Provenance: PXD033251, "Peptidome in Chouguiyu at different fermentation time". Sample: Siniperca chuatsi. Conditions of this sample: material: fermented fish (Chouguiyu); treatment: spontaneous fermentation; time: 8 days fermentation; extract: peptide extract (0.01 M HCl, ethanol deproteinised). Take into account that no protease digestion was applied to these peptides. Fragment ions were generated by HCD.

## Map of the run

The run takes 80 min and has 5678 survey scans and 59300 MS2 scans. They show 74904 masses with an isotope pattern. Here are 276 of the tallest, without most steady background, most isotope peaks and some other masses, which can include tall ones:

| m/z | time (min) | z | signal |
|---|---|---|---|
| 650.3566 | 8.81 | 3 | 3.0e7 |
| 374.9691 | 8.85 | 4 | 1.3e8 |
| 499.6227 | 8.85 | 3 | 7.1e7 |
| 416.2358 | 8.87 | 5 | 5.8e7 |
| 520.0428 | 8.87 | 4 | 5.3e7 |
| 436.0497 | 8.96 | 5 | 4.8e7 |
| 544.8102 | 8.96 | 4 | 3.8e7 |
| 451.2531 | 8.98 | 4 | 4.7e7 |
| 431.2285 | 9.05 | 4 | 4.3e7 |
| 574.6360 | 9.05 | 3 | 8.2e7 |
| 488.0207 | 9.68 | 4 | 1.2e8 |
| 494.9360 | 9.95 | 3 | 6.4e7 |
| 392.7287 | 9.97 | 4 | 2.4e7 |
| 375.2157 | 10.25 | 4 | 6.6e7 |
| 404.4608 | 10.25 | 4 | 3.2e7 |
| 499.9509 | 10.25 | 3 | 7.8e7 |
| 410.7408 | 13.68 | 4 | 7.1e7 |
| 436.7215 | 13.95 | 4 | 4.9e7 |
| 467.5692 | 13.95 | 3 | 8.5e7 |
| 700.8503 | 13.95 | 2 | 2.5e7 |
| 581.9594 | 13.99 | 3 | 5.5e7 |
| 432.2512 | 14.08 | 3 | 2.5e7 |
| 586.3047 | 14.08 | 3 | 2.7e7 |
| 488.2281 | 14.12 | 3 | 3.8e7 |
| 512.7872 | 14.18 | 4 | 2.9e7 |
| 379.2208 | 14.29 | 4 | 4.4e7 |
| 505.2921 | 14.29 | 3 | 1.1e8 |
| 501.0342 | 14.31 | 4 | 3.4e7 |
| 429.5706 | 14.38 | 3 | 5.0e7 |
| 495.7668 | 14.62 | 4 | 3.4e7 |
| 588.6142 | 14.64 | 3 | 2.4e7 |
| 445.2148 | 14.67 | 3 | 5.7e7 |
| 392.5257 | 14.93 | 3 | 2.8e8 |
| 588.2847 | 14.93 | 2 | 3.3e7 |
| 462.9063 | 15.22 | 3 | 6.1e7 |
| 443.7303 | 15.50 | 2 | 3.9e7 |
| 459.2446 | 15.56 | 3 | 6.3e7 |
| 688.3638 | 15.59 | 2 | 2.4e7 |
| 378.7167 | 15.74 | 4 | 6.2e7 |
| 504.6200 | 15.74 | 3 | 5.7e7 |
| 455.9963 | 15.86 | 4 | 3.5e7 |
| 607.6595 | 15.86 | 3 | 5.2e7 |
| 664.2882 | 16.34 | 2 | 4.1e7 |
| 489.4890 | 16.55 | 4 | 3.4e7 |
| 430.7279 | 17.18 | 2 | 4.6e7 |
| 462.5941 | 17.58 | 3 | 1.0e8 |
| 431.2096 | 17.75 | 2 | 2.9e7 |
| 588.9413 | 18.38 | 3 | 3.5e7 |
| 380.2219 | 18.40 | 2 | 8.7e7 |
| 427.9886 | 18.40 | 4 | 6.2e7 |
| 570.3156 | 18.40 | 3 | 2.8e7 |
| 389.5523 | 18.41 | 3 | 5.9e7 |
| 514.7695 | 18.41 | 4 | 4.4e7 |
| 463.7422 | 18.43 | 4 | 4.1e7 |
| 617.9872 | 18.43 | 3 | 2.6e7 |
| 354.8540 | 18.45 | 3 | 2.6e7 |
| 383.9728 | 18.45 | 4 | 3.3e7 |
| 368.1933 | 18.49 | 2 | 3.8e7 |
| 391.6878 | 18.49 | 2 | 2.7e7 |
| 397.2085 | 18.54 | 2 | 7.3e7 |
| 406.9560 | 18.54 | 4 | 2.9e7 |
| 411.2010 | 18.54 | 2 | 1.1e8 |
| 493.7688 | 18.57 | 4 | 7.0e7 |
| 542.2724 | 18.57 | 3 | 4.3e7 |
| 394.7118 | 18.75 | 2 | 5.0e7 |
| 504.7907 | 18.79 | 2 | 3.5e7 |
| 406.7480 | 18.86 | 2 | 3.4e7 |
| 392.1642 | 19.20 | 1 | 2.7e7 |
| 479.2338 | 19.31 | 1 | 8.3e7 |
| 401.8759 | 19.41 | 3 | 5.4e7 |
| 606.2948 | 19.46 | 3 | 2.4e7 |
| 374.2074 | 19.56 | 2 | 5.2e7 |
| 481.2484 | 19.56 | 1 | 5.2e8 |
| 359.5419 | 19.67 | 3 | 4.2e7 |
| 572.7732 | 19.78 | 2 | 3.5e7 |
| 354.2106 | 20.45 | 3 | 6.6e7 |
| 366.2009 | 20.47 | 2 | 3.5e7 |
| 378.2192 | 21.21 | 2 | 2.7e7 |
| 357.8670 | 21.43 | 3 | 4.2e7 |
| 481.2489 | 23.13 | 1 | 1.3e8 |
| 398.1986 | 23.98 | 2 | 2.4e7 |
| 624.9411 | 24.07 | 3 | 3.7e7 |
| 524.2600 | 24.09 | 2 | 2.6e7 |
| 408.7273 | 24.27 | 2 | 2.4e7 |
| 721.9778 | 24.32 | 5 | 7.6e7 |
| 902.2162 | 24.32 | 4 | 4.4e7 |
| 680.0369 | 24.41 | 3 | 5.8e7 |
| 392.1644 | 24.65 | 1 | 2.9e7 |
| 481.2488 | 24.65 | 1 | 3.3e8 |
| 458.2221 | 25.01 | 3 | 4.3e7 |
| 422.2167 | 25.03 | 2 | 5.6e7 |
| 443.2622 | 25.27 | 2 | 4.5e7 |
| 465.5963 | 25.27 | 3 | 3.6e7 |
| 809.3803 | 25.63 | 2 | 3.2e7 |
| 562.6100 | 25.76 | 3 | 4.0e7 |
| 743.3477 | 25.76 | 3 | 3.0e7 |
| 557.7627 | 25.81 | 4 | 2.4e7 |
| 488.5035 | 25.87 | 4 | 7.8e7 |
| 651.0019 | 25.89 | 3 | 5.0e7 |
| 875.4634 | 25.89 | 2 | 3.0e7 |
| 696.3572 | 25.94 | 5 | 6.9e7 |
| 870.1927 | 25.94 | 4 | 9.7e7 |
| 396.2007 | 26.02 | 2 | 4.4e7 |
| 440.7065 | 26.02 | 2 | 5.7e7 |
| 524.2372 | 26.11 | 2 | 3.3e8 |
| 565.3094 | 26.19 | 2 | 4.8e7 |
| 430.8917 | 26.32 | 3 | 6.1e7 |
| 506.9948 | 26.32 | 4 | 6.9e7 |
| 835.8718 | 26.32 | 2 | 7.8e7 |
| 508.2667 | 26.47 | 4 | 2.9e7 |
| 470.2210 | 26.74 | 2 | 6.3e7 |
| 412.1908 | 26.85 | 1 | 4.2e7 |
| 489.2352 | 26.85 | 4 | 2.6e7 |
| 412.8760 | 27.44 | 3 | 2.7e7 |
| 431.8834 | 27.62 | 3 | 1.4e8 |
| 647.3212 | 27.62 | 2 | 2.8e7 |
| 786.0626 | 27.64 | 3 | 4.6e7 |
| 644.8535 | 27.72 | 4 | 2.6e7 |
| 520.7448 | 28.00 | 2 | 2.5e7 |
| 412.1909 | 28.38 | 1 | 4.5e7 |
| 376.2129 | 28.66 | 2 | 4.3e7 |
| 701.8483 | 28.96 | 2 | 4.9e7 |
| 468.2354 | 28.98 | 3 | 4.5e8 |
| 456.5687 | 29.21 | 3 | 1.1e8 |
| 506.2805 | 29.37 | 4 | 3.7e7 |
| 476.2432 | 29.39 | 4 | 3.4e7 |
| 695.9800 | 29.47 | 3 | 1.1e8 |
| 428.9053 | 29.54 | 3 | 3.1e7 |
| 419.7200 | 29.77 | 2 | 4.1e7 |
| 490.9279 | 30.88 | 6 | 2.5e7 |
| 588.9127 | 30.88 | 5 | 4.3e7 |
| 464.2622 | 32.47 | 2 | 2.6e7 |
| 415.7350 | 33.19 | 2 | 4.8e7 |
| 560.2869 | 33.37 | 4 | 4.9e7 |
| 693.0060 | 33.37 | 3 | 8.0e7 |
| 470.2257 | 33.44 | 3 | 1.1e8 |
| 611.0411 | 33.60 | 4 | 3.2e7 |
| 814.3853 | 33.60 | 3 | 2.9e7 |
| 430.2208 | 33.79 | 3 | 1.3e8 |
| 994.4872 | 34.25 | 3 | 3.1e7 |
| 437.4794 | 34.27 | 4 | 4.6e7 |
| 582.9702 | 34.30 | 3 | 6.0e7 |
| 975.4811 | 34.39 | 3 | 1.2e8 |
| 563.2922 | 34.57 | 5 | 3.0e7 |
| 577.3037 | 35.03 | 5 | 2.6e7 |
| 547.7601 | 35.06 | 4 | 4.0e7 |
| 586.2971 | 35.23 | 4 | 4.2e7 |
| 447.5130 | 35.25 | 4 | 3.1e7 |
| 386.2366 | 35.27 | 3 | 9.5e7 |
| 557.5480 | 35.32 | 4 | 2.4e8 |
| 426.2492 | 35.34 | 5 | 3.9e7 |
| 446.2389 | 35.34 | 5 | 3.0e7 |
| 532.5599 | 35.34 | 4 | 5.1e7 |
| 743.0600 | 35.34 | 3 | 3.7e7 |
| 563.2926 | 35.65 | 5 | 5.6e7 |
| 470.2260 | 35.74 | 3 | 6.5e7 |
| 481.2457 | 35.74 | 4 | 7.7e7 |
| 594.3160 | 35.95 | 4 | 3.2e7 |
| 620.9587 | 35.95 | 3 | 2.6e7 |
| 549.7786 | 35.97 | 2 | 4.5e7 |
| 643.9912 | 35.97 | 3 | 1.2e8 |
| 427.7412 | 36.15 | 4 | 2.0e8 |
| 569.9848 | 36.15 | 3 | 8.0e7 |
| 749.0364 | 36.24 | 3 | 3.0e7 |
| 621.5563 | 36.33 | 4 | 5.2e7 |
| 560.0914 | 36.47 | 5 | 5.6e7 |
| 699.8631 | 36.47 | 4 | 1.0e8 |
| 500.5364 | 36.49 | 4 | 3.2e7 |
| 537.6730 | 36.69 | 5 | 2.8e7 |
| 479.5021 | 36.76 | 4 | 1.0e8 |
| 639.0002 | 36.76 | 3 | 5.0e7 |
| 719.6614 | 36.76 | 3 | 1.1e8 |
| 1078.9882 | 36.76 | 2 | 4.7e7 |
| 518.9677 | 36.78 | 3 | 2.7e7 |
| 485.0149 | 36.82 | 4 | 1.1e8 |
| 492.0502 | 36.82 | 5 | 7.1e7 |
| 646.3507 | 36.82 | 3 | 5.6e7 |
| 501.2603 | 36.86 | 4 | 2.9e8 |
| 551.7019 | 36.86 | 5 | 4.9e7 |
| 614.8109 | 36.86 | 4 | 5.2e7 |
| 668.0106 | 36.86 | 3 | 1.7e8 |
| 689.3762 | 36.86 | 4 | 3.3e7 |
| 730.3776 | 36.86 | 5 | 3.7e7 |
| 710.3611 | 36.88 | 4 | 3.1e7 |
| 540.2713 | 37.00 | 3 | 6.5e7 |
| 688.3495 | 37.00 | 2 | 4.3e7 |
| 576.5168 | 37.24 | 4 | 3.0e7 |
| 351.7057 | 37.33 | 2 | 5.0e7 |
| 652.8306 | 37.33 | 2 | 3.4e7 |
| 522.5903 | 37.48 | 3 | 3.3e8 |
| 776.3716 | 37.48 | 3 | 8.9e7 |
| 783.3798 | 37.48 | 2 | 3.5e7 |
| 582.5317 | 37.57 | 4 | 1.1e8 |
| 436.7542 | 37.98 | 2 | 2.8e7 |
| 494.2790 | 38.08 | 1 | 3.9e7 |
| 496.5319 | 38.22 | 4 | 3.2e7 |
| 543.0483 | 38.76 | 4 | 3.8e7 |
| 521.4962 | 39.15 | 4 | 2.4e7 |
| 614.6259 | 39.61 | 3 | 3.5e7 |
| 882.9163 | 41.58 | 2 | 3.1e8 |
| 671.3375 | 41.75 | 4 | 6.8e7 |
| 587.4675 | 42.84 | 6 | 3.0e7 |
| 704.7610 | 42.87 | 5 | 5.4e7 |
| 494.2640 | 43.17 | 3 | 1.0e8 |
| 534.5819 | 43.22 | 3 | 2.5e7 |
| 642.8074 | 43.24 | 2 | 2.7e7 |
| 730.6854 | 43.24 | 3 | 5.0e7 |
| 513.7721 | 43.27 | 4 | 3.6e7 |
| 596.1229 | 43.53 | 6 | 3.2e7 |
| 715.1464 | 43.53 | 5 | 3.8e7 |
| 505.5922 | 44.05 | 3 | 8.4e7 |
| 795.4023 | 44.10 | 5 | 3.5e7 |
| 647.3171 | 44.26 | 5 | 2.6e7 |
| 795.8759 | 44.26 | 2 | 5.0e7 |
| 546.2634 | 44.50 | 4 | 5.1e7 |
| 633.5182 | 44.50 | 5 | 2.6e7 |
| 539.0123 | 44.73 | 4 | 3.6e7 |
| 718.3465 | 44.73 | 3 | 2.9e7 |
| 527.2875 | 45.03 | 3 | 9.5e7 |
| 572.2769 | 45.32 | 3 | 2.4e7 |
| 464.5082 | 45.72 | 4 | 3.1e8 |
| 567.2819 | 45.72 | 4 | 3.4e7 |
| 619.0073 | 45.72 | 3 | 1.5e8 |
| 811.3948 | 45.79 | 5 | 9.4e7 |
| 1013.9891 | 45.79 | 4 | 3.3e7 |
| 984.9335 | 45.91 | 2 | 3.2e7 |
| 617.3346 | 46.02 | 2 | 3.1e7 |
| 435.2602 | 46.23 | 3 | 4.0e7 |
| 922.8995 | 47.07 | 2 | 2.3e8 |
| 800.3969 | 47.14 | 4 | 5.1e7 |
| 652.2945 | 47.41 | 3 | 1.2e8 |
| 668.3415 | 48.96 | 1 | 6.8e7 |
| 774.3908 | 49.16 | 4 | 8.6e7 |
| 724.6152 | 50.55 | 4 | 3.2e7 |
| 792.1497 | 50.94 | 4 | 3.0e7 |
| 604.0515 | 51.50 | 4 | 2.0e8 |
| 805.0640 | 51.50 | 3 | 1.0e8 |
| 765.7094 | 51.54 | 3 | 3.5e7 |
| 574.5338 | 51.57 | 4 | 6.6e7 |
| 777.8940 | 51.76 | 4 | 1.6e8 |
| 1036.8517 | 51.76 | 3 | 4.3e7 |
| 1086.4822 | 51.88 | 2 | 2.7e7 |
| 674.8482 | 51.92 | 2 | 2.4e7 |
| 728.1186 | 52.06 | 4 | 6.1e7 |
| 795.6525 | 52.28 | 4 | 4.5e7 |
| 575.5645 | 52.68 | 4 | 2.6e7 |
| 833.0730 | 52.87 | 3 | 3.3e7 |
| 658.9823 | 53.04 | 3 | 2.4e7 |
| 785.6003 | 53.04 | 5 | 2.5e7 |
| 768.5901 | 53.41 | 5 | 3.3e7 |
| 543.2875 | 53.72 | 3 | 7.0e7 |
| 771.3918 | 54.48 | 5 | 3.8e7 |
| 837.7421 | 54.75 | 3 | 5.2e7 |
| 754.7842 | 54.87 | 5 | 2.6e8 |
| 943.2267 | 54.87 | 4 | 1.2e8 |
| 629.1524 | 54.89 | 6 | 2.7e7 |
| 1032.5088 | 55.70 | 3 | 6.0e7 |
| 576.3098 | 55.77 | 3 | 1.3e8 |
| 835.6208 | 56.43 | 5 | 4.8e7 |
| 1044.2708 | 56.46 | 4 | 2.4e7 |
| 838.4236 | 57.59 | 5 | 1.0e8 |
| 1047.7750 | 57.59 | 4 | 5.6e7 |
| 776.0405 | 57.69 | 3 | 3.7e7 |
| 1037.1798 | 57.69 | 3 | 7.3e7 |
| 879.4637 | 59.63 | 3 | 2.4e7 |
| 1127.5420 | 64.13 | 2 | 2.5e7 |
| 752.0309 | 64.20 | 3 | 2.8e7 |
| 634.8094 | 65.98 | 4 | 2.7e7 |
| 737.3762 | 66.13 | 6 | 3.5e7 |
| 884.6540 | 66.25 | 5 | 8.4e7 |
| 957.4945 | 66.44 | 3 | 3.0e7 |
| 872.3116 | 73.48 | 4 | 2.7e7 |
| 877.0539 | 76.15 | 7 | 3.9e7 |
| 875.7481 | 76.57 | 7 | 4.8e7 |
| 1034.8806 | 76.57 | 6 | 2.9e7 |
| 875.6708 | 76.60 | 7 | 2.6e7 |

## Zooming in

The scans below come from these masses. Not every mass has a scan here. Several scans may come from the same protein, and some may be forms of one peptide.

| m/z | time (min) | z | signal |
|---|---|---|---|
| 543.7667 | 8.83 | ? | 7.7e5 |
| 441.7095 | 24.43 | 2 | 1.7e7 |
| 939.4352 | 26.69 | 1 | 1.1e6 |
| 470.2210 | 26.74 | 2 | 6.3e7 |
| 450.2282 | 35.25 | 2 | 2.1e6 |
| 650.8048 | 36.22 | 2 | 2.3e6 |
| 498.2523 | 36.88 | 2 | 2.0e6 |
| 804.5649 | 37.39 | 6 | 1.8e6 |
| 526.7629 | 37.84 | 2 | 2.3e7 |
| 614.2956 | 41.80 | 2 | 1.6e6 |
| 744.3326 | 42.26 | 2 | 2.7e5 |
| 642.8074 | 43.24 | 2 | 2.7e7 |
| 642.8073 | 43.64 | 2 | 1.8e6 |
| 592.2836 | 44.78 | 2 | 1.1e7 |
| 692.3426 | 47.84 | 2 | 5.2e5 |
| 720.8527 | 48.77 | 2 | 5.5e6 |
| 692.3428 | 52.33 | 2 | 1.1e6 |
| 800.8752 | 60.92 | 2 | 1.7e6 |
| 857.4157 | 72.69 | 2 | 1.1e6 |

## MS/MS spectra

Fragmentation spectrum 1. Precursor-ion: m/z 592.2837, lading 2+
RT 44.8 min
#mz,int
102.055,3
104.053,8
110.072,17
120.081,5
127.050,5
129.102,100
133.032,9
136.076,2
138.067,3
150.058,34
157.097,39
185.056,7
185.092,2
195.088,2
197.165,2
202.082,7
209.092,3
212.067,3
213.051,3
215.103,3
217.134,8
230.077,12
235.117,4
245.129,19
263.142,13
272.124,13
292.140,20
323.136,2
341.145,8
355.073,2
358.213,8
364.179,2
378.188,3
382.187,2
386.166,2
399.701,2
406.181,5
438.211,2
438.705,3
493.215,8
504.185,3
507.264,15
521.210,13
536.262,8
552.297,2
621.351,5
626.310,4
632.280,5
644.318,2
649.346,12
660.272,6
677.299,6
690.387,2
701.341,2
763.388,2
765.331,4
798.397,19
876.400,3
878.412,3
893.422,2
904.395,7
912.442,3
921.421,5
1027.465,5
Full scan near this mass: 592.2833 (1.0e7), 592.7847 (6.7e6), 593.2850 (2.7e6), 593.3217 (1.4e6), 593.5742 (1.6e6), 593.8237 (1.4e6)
Assignment: GVDNPGHPFIM (almost certain)
From: creatine kinase (C7ASM1, Siniperca chuatsi)
Peak labels:
150.06  y(1)
263.14  y(2)
507.26  y(4)
644.32  y(5)
701.34  y(6)
798.40  y(7)
399.70  y(7)^2
912.44  y(8)
1027.47  y(9)
157.10  b(2)
272.12  b(3)
386.17  b(4)
677.30  b(7)
921.42  b(9)
660.27  b(7)-NH3
904.40  b(9)-NH3
129.10  a(2)
893.42  a(9)
195.09  int(GH)
202.08  int(DN-CO)
215.10  int(VD)
217.13  int(PF-CO)
230.08  int(DN)
235.12  int(HP)
245.13  int(PF)
292.14  int(PGH)
358.21  int(PFI)
382.19  int(HPF)
406.18  int(NPGH)
536.26  int(PGHPF)
649.35  int(PGHPFI)
104.05  imm(M)
110.07  imm(H)
120.08  imm(F)

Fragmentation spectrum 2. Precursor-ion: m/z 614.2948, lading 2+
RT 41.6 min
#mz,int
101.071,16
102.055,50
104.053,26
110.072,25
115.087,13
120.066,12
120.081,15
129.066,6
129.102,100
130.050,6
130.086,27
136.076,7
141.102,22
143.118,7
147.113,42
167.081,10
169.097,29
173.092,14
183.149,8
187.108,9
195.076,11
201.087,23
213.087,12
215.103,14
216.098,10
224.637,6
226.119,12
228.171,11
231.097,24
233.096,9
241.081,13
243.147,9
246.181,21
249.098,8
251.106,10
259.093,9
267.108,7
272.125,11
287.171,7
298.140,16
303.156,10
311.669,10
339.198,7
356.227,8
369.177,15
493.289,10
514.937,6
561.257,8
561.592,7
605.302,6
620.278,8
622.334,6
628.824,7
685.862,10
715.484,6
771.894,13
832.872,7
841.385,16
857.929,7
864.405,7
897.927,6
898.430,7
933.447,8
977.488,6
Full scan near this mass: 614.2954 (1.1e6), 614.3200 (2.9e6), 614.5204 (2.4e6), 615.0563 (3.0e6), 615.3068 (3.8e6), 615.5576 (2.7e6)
Assignment: VDNPGHPFIMT (almost certain)
From: creatine kinase (C7ASM1, Siniperca chuatsi)
Peak labels:
120.07  y(1)
251.11  y(2)
215.10  b(2)
620.28  b(6)
864.41  b(8)
977.49  b(9)
102.06  y(1)-H2O
233.10  y(2)-H2O
187.11  a(2)
104.05  imm(M)
110.07  imm(H)
120.08  imm(F)

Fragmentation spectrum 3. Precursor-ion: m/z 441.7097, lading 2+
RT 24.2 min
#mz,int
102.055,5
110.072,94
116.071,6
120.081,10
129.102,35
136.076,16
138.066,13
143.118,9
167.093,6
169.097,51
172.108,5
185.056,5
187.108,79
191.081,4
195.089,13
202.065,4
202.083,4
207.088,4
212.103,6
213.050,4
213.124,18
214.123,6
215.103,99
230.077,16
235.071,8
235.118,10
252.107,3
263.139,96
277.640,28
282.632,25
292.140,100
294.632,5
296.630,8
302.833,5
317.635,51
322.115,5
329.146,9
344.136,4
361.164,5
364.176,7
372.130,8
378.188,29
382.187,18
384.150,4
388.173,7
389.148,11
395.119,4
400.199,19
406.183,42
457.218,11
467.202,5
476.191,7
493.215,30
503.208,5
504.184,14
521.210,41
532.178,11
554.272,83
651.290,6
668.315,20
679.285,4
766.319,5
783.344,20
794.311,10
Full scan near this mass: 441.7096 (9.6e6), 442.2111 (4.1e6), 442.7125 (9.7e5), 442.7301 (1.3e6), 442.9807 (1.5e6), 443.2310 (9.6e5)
Assignment: VDNPGHPF (almost certain)
From: creatine kinase (C7ASM1, Siniperca chuatsi)
Peak labels:
263.14  y(2)
400.20  y(3)
457.22  y(4)
554.27  y(5)
277.64  y(5)^2
668.32  y(6)
783.34  y(7)
215.10  b(2)
329.15  b(3)
382.19  y(3)-H2O
651.29  y(6)-NH3
766.32  y(7)-NH3
187.11  a(2)
167.09  int(GH-CO)
195.09  int(GH)
202.08  int(DN-CO)
212.10  int(NP)
230.08  int(DN)
235.12  int(HP)
292.14  int(PGH)
384.15  int(DNPG)
406.18  int(NPGH)
110.07  imm(H)
120.08  imm(F)

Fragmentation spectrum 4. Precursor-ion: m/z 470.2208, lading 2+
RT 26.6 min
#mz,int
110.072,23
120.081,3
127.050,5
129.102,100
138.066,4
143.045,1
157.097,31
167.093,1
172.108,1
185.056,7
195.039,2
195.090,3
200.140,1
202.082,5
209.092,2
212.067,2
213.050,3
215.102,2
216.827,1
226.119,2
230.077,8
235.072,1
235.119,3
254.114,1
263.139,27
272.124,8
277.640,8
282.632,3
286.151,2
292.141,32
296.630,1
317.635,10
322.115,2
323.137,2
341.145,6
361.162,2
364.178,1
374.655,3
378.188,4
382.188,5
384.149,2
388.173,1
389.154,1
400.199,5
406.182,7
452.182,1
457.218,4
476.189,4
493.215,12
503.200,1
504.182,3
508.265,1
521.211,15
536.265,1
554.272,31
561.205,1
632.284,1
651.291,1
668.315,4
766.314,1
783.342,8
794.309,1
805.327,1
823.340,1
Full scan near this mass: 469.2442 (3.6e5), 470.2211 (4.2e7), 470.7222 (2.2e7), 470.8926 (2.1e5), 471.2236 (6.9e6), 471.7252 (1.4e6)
Relative to scan 3, this peptide measures about 57.02 Da heavier. Shared peaks include that scan's y(2), y(3), y(4), y(5), y(5)^2, y(6) and y(7). Shifted by that mass: that scan's b(2) to 272.12 (b(3) here).
Assignment: GVDNPGHPF (almost certain)
From: creatine kinase (C7ASM1, Siniperca chuatsi)
Peak labels:
263.14  y(2)
400.20  y(3)
457.22  y(4)
554.27  y(5)
277.64  y(5)^2
668.32  y(6)
783.34  y(7)
157.10  b(2)
272.12  b(3)
382.19  y(3)-H2O
651.29  y(6)-NH3
766.31  y(7)-NH3
254.11  b(3)-H2O
129.10  a(2)
167.09  int(GH-CO)
195.09  int(GH)
202.08  int(DN-CO)
215.10  int(VD)
230.08  int(DN)
235.12  int(HP)
292.14  int(PGH)
384.15  int(DNPG)
406.18  int(NPGH)
110.07  imm(H)
120.08  imm(F)

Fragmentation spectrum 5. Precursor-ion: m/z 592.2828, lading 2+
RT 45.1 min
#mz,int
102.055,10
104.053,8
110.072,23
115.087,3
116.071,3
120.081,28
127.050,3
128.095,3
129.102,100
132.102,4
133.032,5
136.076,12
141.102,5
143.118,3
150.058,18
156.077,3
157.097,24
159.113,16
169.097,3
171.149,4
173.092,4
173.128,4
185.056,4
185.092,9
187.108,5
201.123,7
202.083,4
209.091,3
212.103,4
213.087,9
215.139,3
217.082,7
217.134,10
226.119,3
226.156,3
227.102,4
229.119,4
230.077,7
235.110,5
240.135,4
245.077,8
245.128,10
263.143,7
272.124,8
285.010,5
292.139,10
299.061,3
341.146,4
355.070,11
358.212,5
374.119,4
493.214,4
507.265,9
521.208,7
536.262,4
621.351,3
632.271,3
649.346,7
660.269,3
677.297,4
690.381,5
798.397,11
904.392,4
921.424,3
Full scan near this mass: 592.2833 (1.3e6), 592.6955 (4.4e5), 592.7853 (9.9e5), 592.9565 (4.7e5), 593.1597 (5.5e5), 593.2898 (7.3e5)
Same precursor as scan 1 and at about the same time. The peaks in common include scan 1's b(2), b(3), b(7), b(9), y(1), y(2), y(4) and y(7).
Assignment: GVDNPGHPFIM (almost certain)
From: creatine kinase (C7ASM1, Siniperca chuatsi)
Peak labels:
150.06  y(1)
263.14  y(2)
507.27  y(4)
798.40  y(7)
157.10  b(2)
272.12  b(3)
677.30  b(7)
921.42  b(9)
660.27  b(7)-NH3
904.39  b(9)-NH3
129.10  a(2)
202.08  int(DN-CO)
212.10  int(NP)
217.13  int(PF-CO)
230.08  int(DN)
245.13  int(PF)
292.14  int(PGH)
358.21  int(PFI)
536.26  int(PGHPF)
649.35  int(PGHPFI)
104.05  imm(M)
110.07  imm(H)
120.08  imm(F)

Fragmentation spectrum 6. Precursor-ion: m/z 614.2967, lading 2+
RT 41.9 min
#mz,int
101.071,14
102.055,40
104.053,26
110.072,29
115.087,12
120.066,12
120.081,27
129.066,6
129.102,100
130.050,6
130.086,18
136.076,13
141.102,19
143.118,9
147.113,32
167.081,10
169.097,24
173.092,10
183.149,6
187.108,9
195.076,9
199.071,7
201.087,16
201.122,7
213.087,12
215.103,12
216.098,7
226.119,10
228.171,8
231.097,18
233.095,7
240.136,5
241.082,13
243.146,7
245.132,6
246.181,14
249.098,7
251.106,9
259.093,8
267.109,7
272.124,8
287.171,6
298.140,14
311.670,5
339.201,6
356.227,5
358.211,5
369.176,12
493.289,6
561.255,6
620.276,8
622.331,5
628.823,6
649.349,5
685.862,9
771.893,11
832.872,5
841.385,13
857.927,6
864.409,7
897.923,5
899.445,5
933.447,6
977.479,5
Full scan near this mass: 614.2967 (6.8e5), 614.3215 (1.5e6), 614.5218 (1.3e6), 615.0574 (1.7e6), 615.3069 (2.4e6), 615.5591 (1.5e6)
Same precursor as scan 2 and at about the same time. Recurring here: scan 2's b(2), b(6), b(8), b(9), y(1) and y(2).
Assignment: VDNPGHPFIMT (almost certain)
From: creatine kinase (C7ASM1, Siniperca chuatsi)
Peak labels:
120.07  y(1)
251.11  y(2)
899.45  y(8)
215.10  b(2)
620.28  b(6)
864.41  b(8)
977.48  b(9)
102.06  y(1)-H2O
233.10  y(2)-H2O
187.11  a(2)
358.21  int(PFI)
649.35  int(PGHPFI)
104.05  imm(M)
110.07  imm(H)
120.08  imm(F)

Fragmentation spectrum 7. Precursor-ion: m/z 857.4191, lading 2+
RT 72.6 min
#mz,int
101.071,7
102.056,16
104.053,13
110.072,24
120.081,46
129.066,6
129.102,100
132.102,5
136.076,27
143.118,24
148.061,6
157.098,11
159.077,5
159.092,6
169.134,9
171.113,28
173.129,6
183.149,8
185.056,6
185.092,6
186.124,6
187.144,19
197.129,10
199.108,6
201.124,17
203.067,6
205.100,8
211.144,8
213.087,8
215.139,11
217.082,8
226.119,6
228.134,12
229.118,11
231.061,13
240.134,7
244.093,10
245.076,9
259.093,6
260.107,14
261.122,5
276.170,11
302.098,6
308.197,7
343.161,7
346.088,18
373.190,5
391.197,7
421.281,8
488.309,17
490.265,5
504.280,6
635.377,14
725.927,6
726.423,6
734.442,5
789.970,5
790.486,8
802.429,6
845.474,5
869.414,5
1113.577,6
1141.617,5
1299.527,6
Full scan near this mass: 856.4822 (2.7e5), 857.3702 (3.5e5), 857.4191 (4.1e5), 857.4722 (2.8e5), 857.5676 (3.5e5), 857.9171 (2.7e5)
Assignment: VAGDEESYEVFKDLL (almost certain)
From: creatine kinase (C7ASM1, Siniperca chuatsi)
Peak labels:
132.10  y(1)
488.31  y(4)
635.38  y(5)
734.44  y(6)
1113.58  y(9)
171.11  b(2)
228.13  b(3)
343.16  b(4)
845.47  y(7)-H2O
143.12  a(2)
244.09  int(AGD)
302.10  int(GDE)
391.20  int(FKD)
490.27  int(VFKD)
504.28  int(EVFK)
102.06  imm(E)
120.08  imm(F)
136.08  imm(Y)

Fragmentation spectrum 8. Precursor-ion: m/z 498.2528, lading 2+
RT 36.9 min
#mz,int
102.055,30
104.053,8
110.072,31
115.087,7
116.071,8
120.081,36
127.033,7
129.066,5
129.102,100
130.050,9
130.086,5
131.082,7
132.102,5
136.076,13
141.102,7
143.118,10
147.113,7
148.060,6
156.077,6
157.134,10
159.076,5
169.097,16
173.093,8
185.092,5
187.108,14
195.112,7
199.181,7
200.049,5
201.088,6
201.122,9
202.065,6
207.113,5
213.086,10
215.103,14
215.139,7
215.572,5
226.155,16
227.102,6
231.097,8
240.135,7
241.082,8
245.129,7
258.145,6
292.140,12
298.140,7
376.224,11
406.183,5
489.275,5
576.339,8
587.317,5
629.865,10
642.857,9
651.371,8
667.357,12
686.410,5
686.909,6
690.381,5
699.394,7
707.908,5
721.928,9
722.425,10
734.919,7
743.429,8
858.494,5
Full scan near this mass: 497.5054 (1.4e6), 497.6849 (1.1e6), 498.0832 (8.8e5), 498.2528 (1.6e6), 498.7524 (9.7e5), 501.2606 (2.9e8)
Compared with scan 3, the neutral mass is about 113.09 Da heavier. The peaks in common include scan 3's b(2). Moved by the same mass: that scan's y(2) to 376.22 (y(3) here), y(5) to 667.36 (y(6) here).
Assignment: VDNPGHPFI (highly likely)
From: creatine kinase (C7ASM1, Siniperca chuatsi)
Peak labels:
132.10  y(1)
376.22  y(3)
667.36  y(6)
215.10  b(2)
187.11  a(2)
110.07  imm(H)
120.08  imm(F)

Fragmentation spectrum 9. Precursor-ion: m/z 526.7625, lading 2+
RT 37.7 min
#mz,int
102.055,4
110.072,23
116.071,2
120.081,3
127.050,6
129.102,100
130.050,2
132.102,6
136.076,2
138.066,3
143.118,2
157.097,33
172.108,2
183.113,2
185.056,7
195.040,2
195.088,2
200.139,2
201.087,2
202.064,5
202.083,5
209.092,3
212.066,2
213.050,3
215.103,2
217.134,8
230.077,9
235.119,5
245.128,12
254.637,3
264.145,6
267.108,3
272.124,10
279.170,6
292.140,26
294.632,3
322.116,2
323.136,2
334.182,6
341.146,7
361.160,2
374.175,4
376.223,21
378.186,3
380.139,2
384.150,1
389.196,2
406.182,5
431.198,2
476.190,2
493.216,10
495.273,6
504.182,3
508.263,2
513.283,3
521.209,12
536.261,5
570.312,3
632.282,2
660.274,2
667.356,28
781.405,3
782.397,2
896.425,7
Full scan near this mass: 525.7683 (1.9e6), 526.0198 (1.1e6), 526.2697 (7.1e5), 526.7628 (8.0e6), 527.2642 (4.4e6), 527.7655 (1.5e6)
Relative to scan 8, this peptide measures about 57.02 Da heavier. Shared peaks include that scan's y(1), y(3) and y(6). Shifted by that mass: that scan's b(2) to 272.12 (b(3) here).
Assignment: GVDNPGHPFI (almost certain)
From: creatine kinase (C7ASM1, Siniperca chuatsi)
Peak labels:
132.10  y(1)
279.17  y(2)
376.22  y(3)
513.28  y(4)
667.36  y(6)
334.18  y(6)^2
781.41  y(7)
896.43  y(8)
157.10  b(2)
272.12  b(3)
495.27  y(4)-H2O
660.27  b(7)-NH3
129.10  a(2)
195.09  int(GH)
202.08  int(DN-CO)
215.10  int(VD)
217.13  int(PF-CO)
230.08  int(DN)
235.12  int(HP)
245.13  int(PF)
292.14  int(PGH)
384.15  int(DNPG)
389.20  int(PGHP)
406.18  int(NPGH)
536.26  int(PGHPF)
110.07  imm(H)
120.08  imm(F)

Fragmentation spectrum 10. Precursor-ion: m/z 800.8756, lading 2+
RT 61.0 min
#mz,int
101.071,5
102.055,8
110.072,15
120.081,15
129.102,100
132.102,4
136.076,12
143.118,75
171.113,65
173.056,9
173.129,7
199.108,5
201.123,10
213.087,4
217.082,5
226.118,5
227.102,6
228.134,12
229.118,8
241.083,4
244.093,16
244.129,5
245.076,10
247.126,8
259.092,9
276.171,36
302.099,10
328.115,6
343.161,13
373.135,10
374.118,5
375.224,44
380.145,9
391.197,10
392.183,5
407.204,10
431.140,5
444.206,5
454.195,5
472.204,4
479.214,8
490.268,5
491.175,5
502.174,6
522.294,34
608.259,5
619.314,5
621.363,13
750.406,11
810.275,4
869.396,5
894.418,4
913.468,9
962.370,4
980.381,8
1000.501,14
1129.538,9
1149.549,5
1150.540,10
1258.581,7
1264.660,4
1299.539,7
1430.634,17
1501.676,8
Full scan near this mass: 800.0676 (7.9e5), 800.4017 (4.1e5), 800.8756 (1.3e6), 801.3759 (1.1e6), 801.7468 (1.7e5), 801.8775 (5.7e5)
Relative to scan 7, this peptide measures about 113.09 Da lighter. The peaks in common include scan 7's b(2), b(3), b(4) and y(1). Moved by the same mass: that scan's y(4) to 375.22 (y(3) here), y(5) to 522.29 (y(4) here), y(6) to 621.36 (y(5) here), y(9) to 1000.50 (y(8) here).
Assignment: VAGDEESYEVFKDL (almost certain)
From: creatine kinase (C7ASM1, Siniperca chuatsi)
Peak labels:
132.10  y(1)
247.13  y(2)
375.22  y(3)
522.29  y(4)
621.36  y(5)
750.41  y(6)
913.47  y(7)
1000.50  y(8)
1129.54  y(9)
1258.58  y(10)
1430.63  y(12)
1501.68  y(13)
171.11  b(2)
228.13  b(3)
343.16  b(4)
472.20  b(5)
980.38  b(9)
229.12  y(2)-H2O
454.20  b(5)-H2O
962.37  b(9)-H2O
143.12  a(2)
444.21  a(5)
173.06  int(GD)
217.08  int(ES)
241.08  int(EE-H2O)
244.09  int(AGD)
244.13  int(KD)
245.08  int(DE)
259.09  int(EE)
276.17  int(FK)
302.10  int(GDE)
373.14  int(AGDE)
374.12  int(DEE)
380.15  int(ESY)
391.20  int(FKD)
392.18  int(YEV)
431.14  int(GDEE)
479.21  int(SYEV)
490.27  int(VFKD)
102.06  imm(E)
120.08  imm(F)
136.08  imm(Y)

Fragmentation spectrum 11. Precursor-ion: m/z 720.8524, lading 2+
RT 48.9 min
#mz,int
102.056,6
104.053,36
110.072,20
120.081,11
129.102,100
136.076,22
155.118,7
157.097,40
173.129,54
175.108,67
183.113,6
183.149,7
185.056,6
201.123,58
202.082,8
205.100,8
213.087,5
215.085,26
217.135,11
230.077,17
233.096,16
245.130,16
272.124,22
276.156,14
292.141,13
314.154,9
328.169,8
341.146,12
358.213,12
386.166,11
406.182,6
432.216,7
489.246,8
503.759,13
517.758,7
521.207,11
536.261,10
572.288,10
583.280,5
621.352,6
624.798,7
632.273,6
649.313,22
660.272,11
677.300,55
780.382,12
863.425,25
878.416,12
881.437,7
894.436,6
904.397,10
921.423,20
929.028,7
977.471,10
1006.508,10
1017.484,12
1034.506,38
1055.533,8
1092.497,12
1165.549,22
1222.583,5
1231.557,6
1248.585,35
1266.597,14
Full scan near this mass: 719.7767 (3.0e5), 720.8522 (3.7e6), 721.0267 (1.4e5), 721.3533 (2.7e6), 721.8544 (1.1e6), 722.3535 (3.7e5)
Compared with scan 1, this peptide measures about 257.14 Da heavier. The peaks in common include that scan's b(2), b(3), b(4), b(7) and b(9). Moved by the same mass: that scan's y(7) to 1055.53 (y(10) here).
Assignment: GVDNPGHPFIMTVG (almost certain)
From: creatine kinase (C7ASM1, Siniperca chuatsi)
Peak labels:
175.11  y(2)
276.16  y(3)
1055.53  y(10)
157.10  b(2)
272.12  b(3)
386.17  b(4)
677.30  b(7)
921.42  b(9)
1034.51  b(10)
517.76  b(10)^2
1165.55  b(11)
583.28  b(11)^2
1266.60  b(12)
660.27  b(7)-NH3
904.40  b(9)-NH3
1017.48  b(10)-NH3
1248.59  b(12)-H2O
624.80  b(12)-H2O^2
129.10  a(2)
1006.51  a(10)
173.13  int(TV-CO)
183.11  int(TV-H2O)
201.12  int(TV)
202.08  int(DN-CO)
205.10  int(MT-CO)
215.09  int(MT-H2O)
217.14  int(PF-CO)
230.08  int(DN)
233.10  int(MT)
245.13  int(PF)
292.14  int(PGH)
358.21  int(PFI)
406.18  int(NPGH)
536.26  int(PGHPF)
104.05  imm(M)
110.07  imm(H)
120.08  imm(F)

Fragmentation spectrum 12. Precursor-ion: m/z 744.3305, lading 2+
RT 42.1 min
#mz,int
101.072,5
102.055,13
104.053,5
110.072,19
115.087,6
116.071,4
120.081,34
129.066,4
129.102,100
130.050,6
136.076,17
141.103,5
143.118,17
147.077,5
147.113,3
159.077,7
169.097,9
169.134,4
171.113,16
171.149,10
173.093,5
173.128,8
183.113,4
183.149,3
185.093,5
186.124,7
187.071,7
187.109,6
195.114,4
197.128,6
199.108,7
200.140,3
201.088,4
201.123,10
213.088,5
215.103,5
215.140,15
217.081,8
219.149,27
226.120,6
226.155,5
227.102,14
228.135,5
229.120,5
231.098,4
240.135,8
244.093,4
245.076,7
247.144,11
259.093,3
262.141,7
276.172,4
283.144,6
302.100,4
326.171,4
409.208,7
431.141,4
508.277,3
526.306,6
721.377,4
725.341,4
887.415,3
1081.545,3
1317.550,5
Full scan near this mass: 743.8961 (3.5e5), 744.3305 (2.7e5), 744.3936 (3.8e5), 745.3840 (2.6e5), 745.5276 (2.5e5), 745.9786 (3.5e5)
Compared with scan 10, this peptide measures about 113.09 Da lighter. Shared peaks include scan 10's b(2) and b(3). Moved by the same mass: scan 10's y(3) to 262.14 (y(2) here), y(4) to 409.21 (y(3) here), y(5) to 508.28 (y(4) here), y(8) to 887.42 (y(7) here), y(12) to 1317.55 (y(11) here).
Assignment: VAGDEESYEVFKD (almost certain)
From: creatine kinase (C7ASM1, Siniperca chuatsi)
Peak labels:
262.14  y(2)
409.21  y(3)
508.28  y(4)
887.42  y(7)
1317.55  y(11)
171.11  b(2)
228.14  b(3)
143.12  a(2)
200.14  a(3)
244.09  int(AGD)
302.10  int(GDE)
431.14  int(GDEE)
102.06  imm(E)
120.08  imm(F)
136.08  imm(Y)

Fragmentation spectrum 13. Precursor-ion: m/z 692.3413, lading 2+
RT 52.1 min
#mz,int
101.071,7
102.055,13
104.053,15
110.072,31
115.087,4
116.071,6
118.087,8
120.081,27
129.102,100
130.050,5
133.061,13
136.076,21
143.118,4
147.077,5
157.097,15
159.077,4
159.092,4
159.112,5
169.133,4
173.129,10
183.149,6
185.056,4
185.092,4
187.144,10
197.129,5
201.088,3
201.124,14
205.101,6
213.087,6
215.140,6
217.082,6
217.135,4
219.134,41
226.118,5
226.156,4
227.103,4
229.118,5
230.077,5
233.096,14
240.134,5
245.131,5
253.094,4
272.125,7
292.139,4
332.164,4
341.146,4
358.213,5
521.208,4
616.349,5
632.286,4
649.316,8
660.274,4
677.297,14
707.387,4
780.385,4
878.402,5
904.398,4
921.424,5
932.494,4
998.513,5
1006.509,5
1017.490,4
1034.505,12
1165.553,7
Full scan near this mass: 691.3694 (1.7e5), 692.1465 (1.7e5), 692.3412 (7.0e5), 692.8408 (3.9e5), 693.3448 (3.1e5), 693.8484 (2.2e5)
Relative to scan 11, the neutral mass is about 57.02 Da lighter. Recurring here: scan 11's b(2), b(3), b(7), b(9), b(10) and b(11). Shifted by that mass: that scan's y(2) to 118.09 (y(1) here), y(3) to 219.13 (y(2) here), y(10) to 998.51 (y(9) here).
Assignment: GVDNPGHPFIMTV (almost certain)
From: creatine kinase (C7ASM1, Siniperca chuatsi)
Peak labels:
118.09  y(1)
219.13  y(2)
707.39  y(6)
998.51  y(9)
157.10  b(2)
272.13  b(3)
677.30  b(7)
921.42  b(9)
1034.51  b(10)
1165.55  b(11)
201.12  y(2)-H2O
332.16  y(3)-H2O
660.27  b(7)-NH3
904.40  b(9)-NH3
1017.49  b(10)-NH3
129.10  a(2)
1006.51  a(10)
205.10  int(MT-CO)
230.08  int(DN)
233.10  int(MT)
245.13  int(IM)
292.14  int(PGH)
358.21  int(PFI)
104.05  imm(M)
110.07  imm(H)
120.08  imm(F)

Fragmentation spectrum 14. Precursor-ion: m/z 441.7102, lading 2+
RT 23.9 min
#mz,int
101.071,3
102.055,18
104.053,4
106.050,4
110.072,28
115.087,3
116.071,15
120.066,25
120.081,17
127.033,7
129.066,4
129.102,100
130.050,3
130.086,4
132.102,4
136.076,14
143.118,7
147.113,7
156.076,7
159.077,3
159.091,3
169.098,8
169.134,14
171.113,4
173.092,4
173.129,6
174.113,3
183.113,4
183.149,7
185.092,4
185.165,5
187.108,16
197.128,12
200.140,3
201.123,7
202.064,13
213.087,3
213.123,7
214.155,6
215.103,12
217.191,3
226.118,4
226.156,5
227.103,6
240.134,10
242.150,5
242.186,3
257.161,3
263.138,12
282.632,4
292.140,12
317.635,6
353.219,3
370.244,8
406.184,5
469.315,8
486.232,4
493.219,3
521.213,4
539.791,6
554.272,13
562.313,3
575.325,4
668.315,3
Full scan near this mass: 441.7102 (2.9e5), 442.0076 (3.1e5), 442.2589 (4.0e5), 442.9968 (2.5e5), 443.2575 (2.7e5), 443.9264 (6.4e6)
Same precursor as scan 3 and at about the same time. Shared peaks include scan 3's b(2), y(2), y(5) and y(6).
Assignment: VDNPGHPF (highly likely)
From: creatine kinase (C7ASM1, Siniperca chuatsi)
Peak labels:
263.14  y(2)
554.27  y(5)
668.32  y(6)
215.10  b(2)
187.11  a(2)
110.07  imm(H)
120.08  imm(F)

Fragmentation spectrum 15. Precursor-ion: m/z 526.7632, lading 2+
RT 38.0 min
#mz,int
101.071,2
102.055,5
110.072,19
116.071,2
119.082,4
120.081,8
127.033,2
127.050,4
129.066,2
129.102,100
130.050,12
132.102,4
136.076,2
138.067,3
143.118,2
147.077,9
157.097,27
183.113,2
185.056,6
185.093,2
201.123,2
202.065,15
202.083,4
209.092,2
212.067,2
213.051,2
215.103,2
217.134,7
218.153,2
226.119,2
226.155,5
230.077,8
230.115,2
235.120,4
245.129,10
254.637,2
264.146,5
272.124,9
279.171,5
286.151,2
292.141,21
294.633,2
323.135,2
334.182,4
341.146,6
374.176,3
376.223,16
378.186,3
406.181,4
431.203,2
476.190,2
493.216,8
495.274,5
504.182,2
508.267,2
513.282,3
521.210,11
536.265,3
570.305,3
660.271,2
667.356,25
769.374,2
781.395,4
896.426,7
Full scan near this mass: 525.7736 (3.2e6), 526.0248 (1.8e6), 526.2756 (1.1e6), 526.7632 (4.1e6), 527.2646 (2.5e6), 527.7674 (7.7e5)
Same precursor as scan 9 and at about the same time. Shared peaks include that scan's y(1), y(2), y(3), y(4), y(6), y(6)^2, y(7) and y(8).
Assignment: GVDNPGHPFI (almost certain)
From: creatine kinase (C7ASM1, Siniperca chuatsi)
Peak labels:
132.10  y(1)
279.17  y(2)
376.22  y(3)
513.28  y(4)
570.31  y(5)
667.36  y(6)
334.18  y(6)^2
781.40  y(7)
896.43  y(8)
157.10  b(2)
272.12  b(3)
495.27  y(4)-H2O
660.27  b(7)-NH3
129.10  a(2)
202.08  int(DN-CO)
215.10  int(VD)
217.13  int(PF-CO)
230.08  int(DN)
235.12  int(HP)
245.13  int(PF)
292.14  int(PGH)
406.18  int(NPGH)
536.27  int(PGHPF)
110.07  imm(H)
120.08  imm(F)

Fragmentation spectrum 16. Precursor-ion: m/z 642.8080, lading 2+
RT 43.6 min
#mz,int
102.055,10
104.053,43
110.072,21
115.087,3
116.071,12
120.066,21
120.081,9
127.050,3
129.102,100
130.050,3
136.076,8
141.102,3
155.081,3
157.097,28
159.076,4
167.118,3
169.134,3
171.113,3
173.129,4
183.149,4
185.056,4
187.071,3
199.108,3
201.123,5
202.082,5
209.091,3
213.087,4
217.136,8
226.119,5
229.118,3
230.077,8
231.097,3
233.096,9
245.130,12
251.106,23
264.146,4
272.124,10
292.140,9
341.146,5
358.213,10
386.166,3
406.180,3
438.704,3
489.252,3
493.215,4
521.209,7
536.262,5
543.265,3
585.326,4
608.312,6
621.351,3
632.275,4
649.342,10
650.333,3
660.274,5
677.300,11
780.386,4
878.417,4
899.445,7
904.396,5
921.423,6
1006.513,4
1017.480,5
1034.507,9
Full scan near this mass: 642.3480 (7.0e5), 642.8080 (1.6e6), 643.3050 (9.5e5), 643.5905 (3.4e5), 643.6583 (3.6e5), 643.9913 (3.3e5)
Relative to scan 6, the neutral mass is about 57.02 Da heavier. Recurring here: scan 6's y(1), y(2) and y(8). Shifted by that mass: scan 6's b(2) to 272.12 (b(3) here), b(6) to 677.30 (b(7) here), b(8) to 921.42 (b(9) here), b(9) to 1034.51 (b(10) here).
Assignment: GVDNPGHPFIMT (almost certain)
From: creatine kinase (C7ASM1, Siniperca chuatsi)
Peak labels:
120.07  y(1)
251.11  y(2)
608.31  y(5)
899.45  y(8)
157.10  b(2)
272.12  b(3)
386.17  b(4)
677.30  b(7)
921.42  b(9)
1034.51  b(10)
102.06  y(1)-H2O
233.10  y(2)-H2O
660.27  b(7)-NH3
904.40  b(9)-NH3
1017.48  b(10)-NH3
129.10  a(2)
1006.51  a(10)
155.08  int(PG)
202.08  int(DN-CO)
230.08  int(DN)
245.13  int(PF)
292.14  int(PGH)
358.21  int(PFI)
489.25  int(PFIM)
536.26  int(PGHPF)
649.34  int(PGHPFI)
104.05  imm(M)
110.07  imm(H)
120.08  imm(F)

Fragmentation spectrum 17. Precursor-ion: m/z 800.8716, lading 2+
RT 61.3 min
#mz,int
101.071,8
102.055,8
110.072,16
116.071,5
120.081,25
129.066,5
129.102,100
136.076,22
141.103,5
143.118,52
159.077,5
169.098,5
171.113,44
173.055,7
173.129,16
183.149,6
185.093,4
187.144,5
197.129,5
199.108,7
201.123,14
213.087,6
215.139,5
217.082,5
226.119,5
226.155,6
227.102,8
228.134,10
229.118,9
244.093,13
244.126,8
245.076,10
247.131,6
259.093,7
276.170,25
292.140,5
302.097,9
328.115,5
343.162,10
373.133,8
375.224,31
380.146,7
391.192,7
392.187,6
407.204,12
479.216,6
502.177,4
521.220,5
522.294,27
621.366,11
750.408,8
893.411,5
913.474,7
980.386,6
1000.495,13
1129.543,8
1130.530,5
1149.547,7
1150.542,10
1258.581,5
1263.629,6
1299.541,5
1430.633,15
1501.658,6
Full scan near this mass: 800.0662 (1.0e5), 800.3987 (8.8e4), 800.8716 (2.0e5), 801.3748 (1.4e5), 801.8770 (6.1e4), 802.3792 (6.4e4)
The same precursor as scan 10 and at about the same time. Shared peaks include that scan's y(5), y(6), y(7), y(8), y(9), y(10), y(12) and y(13).
Assignment: VAGDEESYEVFKDL (almost certain)
From: creatine kinase (C7ASM1, Siniperca chuatsi)
Peak labels:
247.13  y(2)
375.22  y(3)
522.29  y(4)
621.37  y(5)
750.41  y(6)
913.47  y(7)
1000.50  y(8)
1129.54  y(9)
1258.58  y(10)
1430.63  y(12)
1501.66  y(13)
171.11  b(2)
228.13  b(3)
343.16  b(4)
980.39  b(9)
229.12  y(2)-H2O
143.12  a(2)
101.07  int(AG-CO)
129.07  int(AG)
173.06  int(GD)
217.08  int(ES)
244.09  int(AGD)
245.08  int(DE)
259.09  int(EE)
276.17  int(FK)
302.10  int(GDE)
373.13  int(AGDE)
380.15  int(ESY)
479.22  int(SYEV)
102.06  imm(E)
120.08  imm(F)
136.08  imm(Y)

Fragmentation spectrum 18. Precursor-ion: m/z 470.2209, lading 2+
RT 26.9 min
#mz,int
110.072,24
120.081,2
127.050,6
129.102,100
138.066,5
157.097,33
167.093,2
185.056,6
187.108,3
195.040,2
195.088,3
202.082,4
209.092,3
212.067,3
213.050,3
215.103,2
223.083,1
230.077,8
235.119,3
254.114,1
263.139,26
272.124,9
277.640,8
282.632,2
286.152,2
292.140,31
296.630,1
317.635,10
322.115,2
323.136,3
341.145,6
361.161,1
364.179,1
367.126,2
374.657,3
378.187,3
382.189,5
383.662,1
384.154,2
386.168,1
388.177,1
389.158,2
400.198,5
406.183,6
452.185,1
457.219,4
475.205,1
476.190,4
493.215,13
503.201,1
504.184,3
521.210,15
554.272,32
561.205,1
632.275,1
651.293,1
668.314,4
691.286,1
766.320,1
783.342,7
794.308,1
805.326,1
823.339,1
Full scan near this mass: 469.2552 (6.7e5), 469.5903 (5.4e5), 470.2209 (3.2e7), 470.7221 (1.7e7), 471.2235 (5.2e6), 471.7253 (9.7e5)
Same precursor as scan 4 and at about the same time. The peaks in common include that scan's b(3), y(2), y(3), y(4), y(5), y(5)^2, y(6) and y(7).
Assignment: GVDNPGHPF (almost certain)
From: creatine kinase (C7ASM1, Siniperca chuatsi)
Peak labels:
263.14  y(2)
400.20  y(3)
457.22  y(4)
554.27  y(5)
277.64  y(5)^2
668.31  y(6)
783.34  y(7)
157.10  b(2)
272.12  b(3)
386.17  b(4)
382.19  y(3)-H2O
651.29  y(6)-NH3
766.32  y(7)-NH3
383.66  y(7)-NH3^2
254.11  b(3)-H2O
129.10  a(2)
167.09  int(GH-CO)
187.11  int(VD-CO)
195.09  int(GH)
202.08  int(DN-CO)
215.10  int(VD)
230.08  int(DN)
235.12  int(HP)
292.14  int(PGH)
384.15  int(DNPG)
406.18  int(NPGH)
110.07  imm(H)
120.08  imm(F)

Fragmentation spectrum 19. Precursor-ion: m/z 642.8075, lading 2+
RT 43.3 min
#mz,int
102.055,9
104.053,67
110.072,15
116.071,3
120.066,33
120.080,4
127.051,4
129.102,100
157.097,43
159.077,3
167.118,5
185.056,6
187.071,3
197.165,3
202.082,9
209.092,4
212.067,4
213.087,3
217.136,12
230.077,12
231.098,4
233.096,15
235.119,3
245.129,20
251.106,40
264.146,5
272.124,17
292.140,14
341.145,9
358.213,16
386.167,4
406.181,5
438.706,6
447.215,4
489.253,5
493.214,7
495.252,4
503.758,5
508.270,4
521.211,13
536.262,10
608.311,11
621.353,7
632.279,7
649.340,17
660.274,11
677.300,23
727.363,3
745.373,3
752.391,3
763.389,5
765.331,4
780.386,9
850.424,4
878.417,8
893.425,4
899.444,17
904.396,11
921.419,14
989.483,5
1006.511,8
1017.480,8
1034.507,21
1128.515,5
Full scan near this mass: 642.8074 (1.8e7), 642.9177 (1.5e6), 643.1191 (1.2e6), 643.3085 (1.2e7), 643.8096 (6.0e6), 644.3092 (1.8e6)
The same precursor as scan 16 and at about the same time. The peaks in common include scan 16's b(4), b(7), b(9), b(10), y(1), y(2), y(5) and y(8).
Assignment: GVDNPGHPFIMT (almost certain)
From: creatine kinase (C7ASM1, Siniperca chuatsi)
Peak labels:
120.07  y(1)
251.11  y(2)
608.31  y(5)
745.37  y(6)
899.44  y(8)
1128.52  y(10)
157.10  b(2)
272.12  b(3)
386.17  b(4)
677.30  b(7)
921.42  b(9)
1034.51  b(10)
102.06  y(1)-H2O
233.10  y(2)-H2O
727.36  y(6)-H2O
660.27  b(7)-NH3
904.40  b(9)-NH3
1017.48  b(10)-NH3
129.10  a(2)
893.43  a(9)
1006.51  a(10)
202.08  int(DN-CO)
217.14  int(PF-CO)
230.08  int(DN)
235.12  int(HP)
245.13  int(PF)
292.14  int(PGH)
358.21  int(PFI)
406.18  int(NPGH)
489.25  int(PFIM)
536.26  int(PGHPF)
104.05  imm(M)
110.07  imm(H)
120.08  imm(F)

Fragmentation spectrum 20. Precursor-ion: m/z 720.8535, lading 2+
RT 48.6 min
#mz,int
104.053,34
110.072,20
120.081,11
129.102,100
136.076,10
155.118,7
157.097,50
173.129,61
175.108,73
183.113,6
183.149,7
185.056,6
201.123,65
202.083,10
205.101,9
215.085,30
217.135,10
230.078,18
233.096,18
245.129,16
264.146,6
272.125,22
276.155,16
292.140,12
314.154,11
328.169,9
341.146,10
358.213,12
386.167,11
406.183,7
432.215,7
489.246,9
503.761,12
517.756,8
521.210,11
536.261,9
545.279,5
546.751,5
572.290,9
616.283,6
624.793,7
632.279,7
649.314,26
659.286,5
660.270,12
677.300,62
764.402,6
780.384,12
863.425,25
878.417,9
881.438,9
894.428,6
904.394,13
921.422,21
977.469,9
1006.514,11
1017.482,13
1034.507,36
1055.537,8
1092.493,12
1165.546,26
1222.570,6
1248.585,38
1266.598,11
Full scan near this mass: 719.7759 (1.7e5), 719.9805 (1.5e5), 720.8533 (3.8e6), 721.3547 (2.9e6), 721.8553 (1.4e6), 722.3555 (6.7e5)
The same precursor as scan 11 and at about the same time. Shared peaks include that scan's b(9), b(10), b(10)^2, b(11), b(12), y(2), y(3) and y(10).
Assignment: GVDNPGHPFIMTVG (almost certain)
From: creatine kinase (C7ASM1, Siniperca chuatsi)
Peak labels:
175.11  y(2)
276.16  y(3)
764.40  y(7)
1055.54  y(10)
157.10  b(2)
272.13  b(3)
386.17  b(4)
677.30  b(7)
921.42  b(9)
1034.51  b(10)
517.76  b(10)^2
1165.55  b(11)
1266.60  b(12)
659.29  b(7)-H2O
660.27  b(7)-NH3
904.39  b(9)-NH3
1017.48  b(10)-NH3
1248.59  b(12)-H2O
624.79  b(12)-H2O^2
129.10  a(2)
1006.51  a(10)
173.13  int(TV-CO)
183.11  int(TV-H2O)
201.12  int(TV)
202.08  int(DN-CO)
205.10  int(MT-CO)
215.09  int(MT-H2O)
217.14  int(PF-CO)
230.08  int(DN)
233.10  int(MT)
245.13  int(PF)
292.14  int(PGH)
358.21  int(PFI)
406.18  int(NPGH)
536.26  int(PGHPF)
104.05  imm(M)
110.07  imm(H)
120.08  imm(F)

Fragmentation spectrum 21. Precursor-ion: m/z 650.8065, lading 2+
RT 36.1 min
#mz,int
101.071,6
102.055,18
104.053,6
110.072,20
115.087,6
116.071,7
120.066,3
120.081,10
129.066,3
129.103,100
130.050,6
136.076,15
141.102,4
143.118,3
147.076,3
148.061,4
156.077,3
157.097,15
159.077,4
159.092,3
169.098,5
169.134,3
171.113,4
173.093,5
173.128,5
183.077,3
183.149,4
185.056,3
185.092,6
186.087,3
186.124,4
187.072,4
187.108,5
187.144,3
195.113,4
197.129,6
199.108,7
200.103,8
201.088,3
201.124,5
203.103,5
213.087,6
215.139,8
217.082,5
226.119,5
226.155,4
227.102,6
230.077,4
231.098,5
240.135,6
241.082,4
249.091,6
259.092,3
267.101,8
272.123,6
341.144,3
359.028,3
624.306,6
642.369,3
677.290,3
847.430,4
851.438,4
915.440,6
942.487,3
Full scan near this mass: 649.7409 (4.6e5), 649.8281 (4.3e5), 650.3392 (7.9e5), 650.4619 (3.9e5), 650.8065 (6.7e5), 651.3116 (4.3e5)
Compared with scan 16, this peptide measures about 16.00 Da heavier. Recurring here: that scan's b(2), b(3) and y(1). Moved by the same mass: scan 16's y(2) to 267.10, y(5) to 624.31, y(8) to 915.44.
Assignment: GVDNPGHPFIM[Oxidation]T (almost certain)
From: creatine kinase (C7ASM1, Siniperca chuatsi)
Peak labels:
120.07  y(1)
267.10  y(2)
624.31  y(5)
915.44  y(8)
157.10  b(2)
272.12  b(3)
102.06  y(1)-H2O
203.10  y(2)-CH4SO
249.09  y(2)-H2O
851.44  y(8)-CH4SO
129.10  a(2)
230.08  int(DN)
104.05  imm(M)
110.07  imm(H)
120.08  imm(F)

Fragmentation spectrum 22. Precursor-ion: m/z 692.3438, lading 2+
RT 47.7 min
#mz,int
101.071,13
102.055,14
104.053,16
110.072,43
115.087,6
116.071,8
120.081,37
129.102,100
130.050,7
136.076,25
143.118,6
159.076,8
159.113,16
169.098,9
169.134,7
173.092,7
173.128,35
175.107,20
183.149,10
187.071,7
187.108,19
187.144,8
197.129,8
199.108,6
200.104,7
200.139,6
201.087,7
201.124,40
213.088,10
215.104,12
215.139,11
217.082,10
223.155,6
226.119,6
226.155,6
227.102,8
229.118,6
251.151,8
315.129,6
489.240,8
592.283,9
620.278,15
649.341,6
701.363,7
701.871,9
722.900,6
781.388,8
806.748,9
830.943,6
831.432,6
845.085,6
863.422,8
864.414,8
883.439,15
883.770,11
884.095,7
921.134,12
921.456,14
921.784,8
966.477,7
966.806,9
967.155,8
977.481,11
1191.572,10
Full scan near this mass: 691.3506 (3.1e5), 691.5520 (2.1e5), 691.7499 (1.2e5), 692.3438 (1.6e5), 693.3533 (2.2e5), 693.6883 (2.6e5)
Compared with scan 11, the neutral mass is about 57.02 Da lighter. The peaks in common include that scan's y(2). Moved by the same mass, divided by the ion's charge: that scan's b(3) to 215.10 (b(2) here), b(7) to 620.28 (b(6) here), b(9) to 864.41 (b(8) here), b(10) to 977.48 (b(9) here), b(10)^2 to 489.24 (b(9)^2 here).
Assignment: VDNPGHPFIMTVG (highly likely)
From: creatine kinase (C7ASM1, Siniperca chuatsi)
Peak labels:
175.11  y(2)
215.10  b(2)
620.28  b(6)
864.41  b(8)
977.48  b(9)
489.24  b(9)^2
649.34  y(6)-H2O
883.44  y(8)-H2O
1191.57  b(11)-H2O
187.11  a(2)
592.28  a(6)
104.05  imm(M)
110.07  imm(H)
120.08  imm(F)

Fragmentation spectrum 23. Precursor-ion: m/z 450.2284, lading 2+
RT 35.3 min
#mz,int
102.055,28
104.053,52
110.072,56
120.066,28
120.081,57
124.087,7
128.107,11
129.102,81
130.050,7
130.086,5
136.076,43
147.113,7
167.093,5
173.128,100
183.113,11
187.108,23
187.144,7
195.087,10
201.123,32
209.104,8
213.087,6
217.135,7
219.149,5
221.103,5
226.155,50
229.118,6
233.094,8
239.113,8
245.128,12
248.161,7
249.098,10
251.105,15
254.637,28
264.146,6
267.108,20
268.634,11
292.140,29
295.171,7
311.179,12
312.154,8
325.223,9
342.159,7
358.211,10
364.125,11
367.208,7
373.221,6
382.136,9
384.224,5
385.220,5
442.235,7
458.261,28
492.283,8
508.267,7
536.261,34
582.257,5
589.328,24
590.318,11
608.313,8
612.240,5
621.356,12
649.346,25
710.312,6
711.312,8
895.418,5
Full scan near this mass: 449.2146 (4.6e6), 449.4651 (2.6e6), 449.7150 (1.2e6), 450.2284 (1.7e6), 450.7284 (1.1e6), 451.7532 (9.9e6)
Relative to scan 2, this peptide measures about 328.13 Da lighter. The peaks in common include scan 2's y(1) and y(2). Shifted by that mass: that scan's b(6) to 292.14 (b(3) here), b(8) to 536.26 (b(5) here), b(9) to 649.35 (b(6) here).
Assignment: PGHPFIMT (highly likely)
From: creatine kinase (C7ASM1, Siniperca chuatsi)
Peak labels:
120.07  y(1)
251.11  y(2)
608.31  y(5)
292.14  b(3)
536.26  b(5)
268.63  b(5)^2
649.35  b(6)
102.06  y(1)-H2O
233.09  y(2)-H2O
264.15  a(3)
508.27  a(5)
358.21  int(PFI)
104.05  imm(M)
110.07  imm(H)
120.08  imm(F)

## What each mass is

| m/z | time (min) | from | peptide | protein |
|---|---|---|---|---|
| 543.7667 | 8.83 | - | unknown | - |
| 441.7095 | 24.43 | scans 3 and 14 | VDNPGHPF | creatine kinase (C7ASM1) |
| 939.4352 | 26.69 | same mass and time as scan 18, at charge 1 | GVDNPGHPF | creatine kinase (C7ASM1) |
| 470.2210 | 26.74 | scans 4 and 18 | GVDNPGHPF | creatine kinase (C7ASM1) |
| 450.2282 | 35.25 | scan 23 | PGHPFIMT | creatine kinase (C7ASM1) |
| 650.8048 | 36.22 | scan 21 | GVDNPGHPFIM[Oxidation]T | creatine kinase (C7ASM1) |
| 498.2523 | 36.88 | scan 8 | VDNPGHPFI | creatine kinase (C7ASM1) |
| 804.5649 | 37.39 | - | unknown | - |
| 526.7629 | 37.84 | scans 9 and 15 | GVDNPGHPFI | creatine kinase (C7ASM1) |
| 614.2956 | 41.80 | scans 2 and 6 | VDNPGHPFIMT | creatine kinase (C7ASM1) |
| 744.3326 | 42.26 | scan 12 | VAGDEESYEVFKD | creatine kinase (C7ASM1) |
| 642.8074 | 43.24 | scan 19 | GVDNPGHPFIMT | creatine kinase (C7ASM1) |
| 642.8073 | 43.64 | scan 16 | GVDNPGHPFIMT | creatine kinase (C7ASM1) |
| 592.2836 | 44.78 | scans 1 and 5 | GVDNPGHPFIM | creatine kinase (C7ASM1) |
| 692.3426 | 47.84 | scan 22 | VDNPGHPFIMTVG | creatine kinase (C7ASM1) |
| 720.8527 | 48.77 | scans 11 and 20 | GVDNPGHPFIMTVG | creatine kinase (C7ASM1) |
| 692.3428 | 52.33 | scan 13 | GVDNPGHPFIMTV | creatine kinase (C7ASM1) |
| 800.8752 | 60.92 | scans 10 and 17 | VAGDEESYEVFKDL | creatine kinase (C7ASM1) |
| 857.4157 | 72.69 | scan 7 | VAGDEESYEVFKDLL | creatine kinase (C7ASM1) |

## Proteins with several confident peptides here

- Scans 1, 2, 3, 4, 5, 6, 7, 8, 9, 10, 11, 12, 13, 14, 15, 16, 17, 18, 19, 20, 21, 22 and 23: 14 peptides of creatine kinase (C7ASM1, Siniperca chuatsi). These scans cover residues 60-73 and 75-89 of its 381 residues.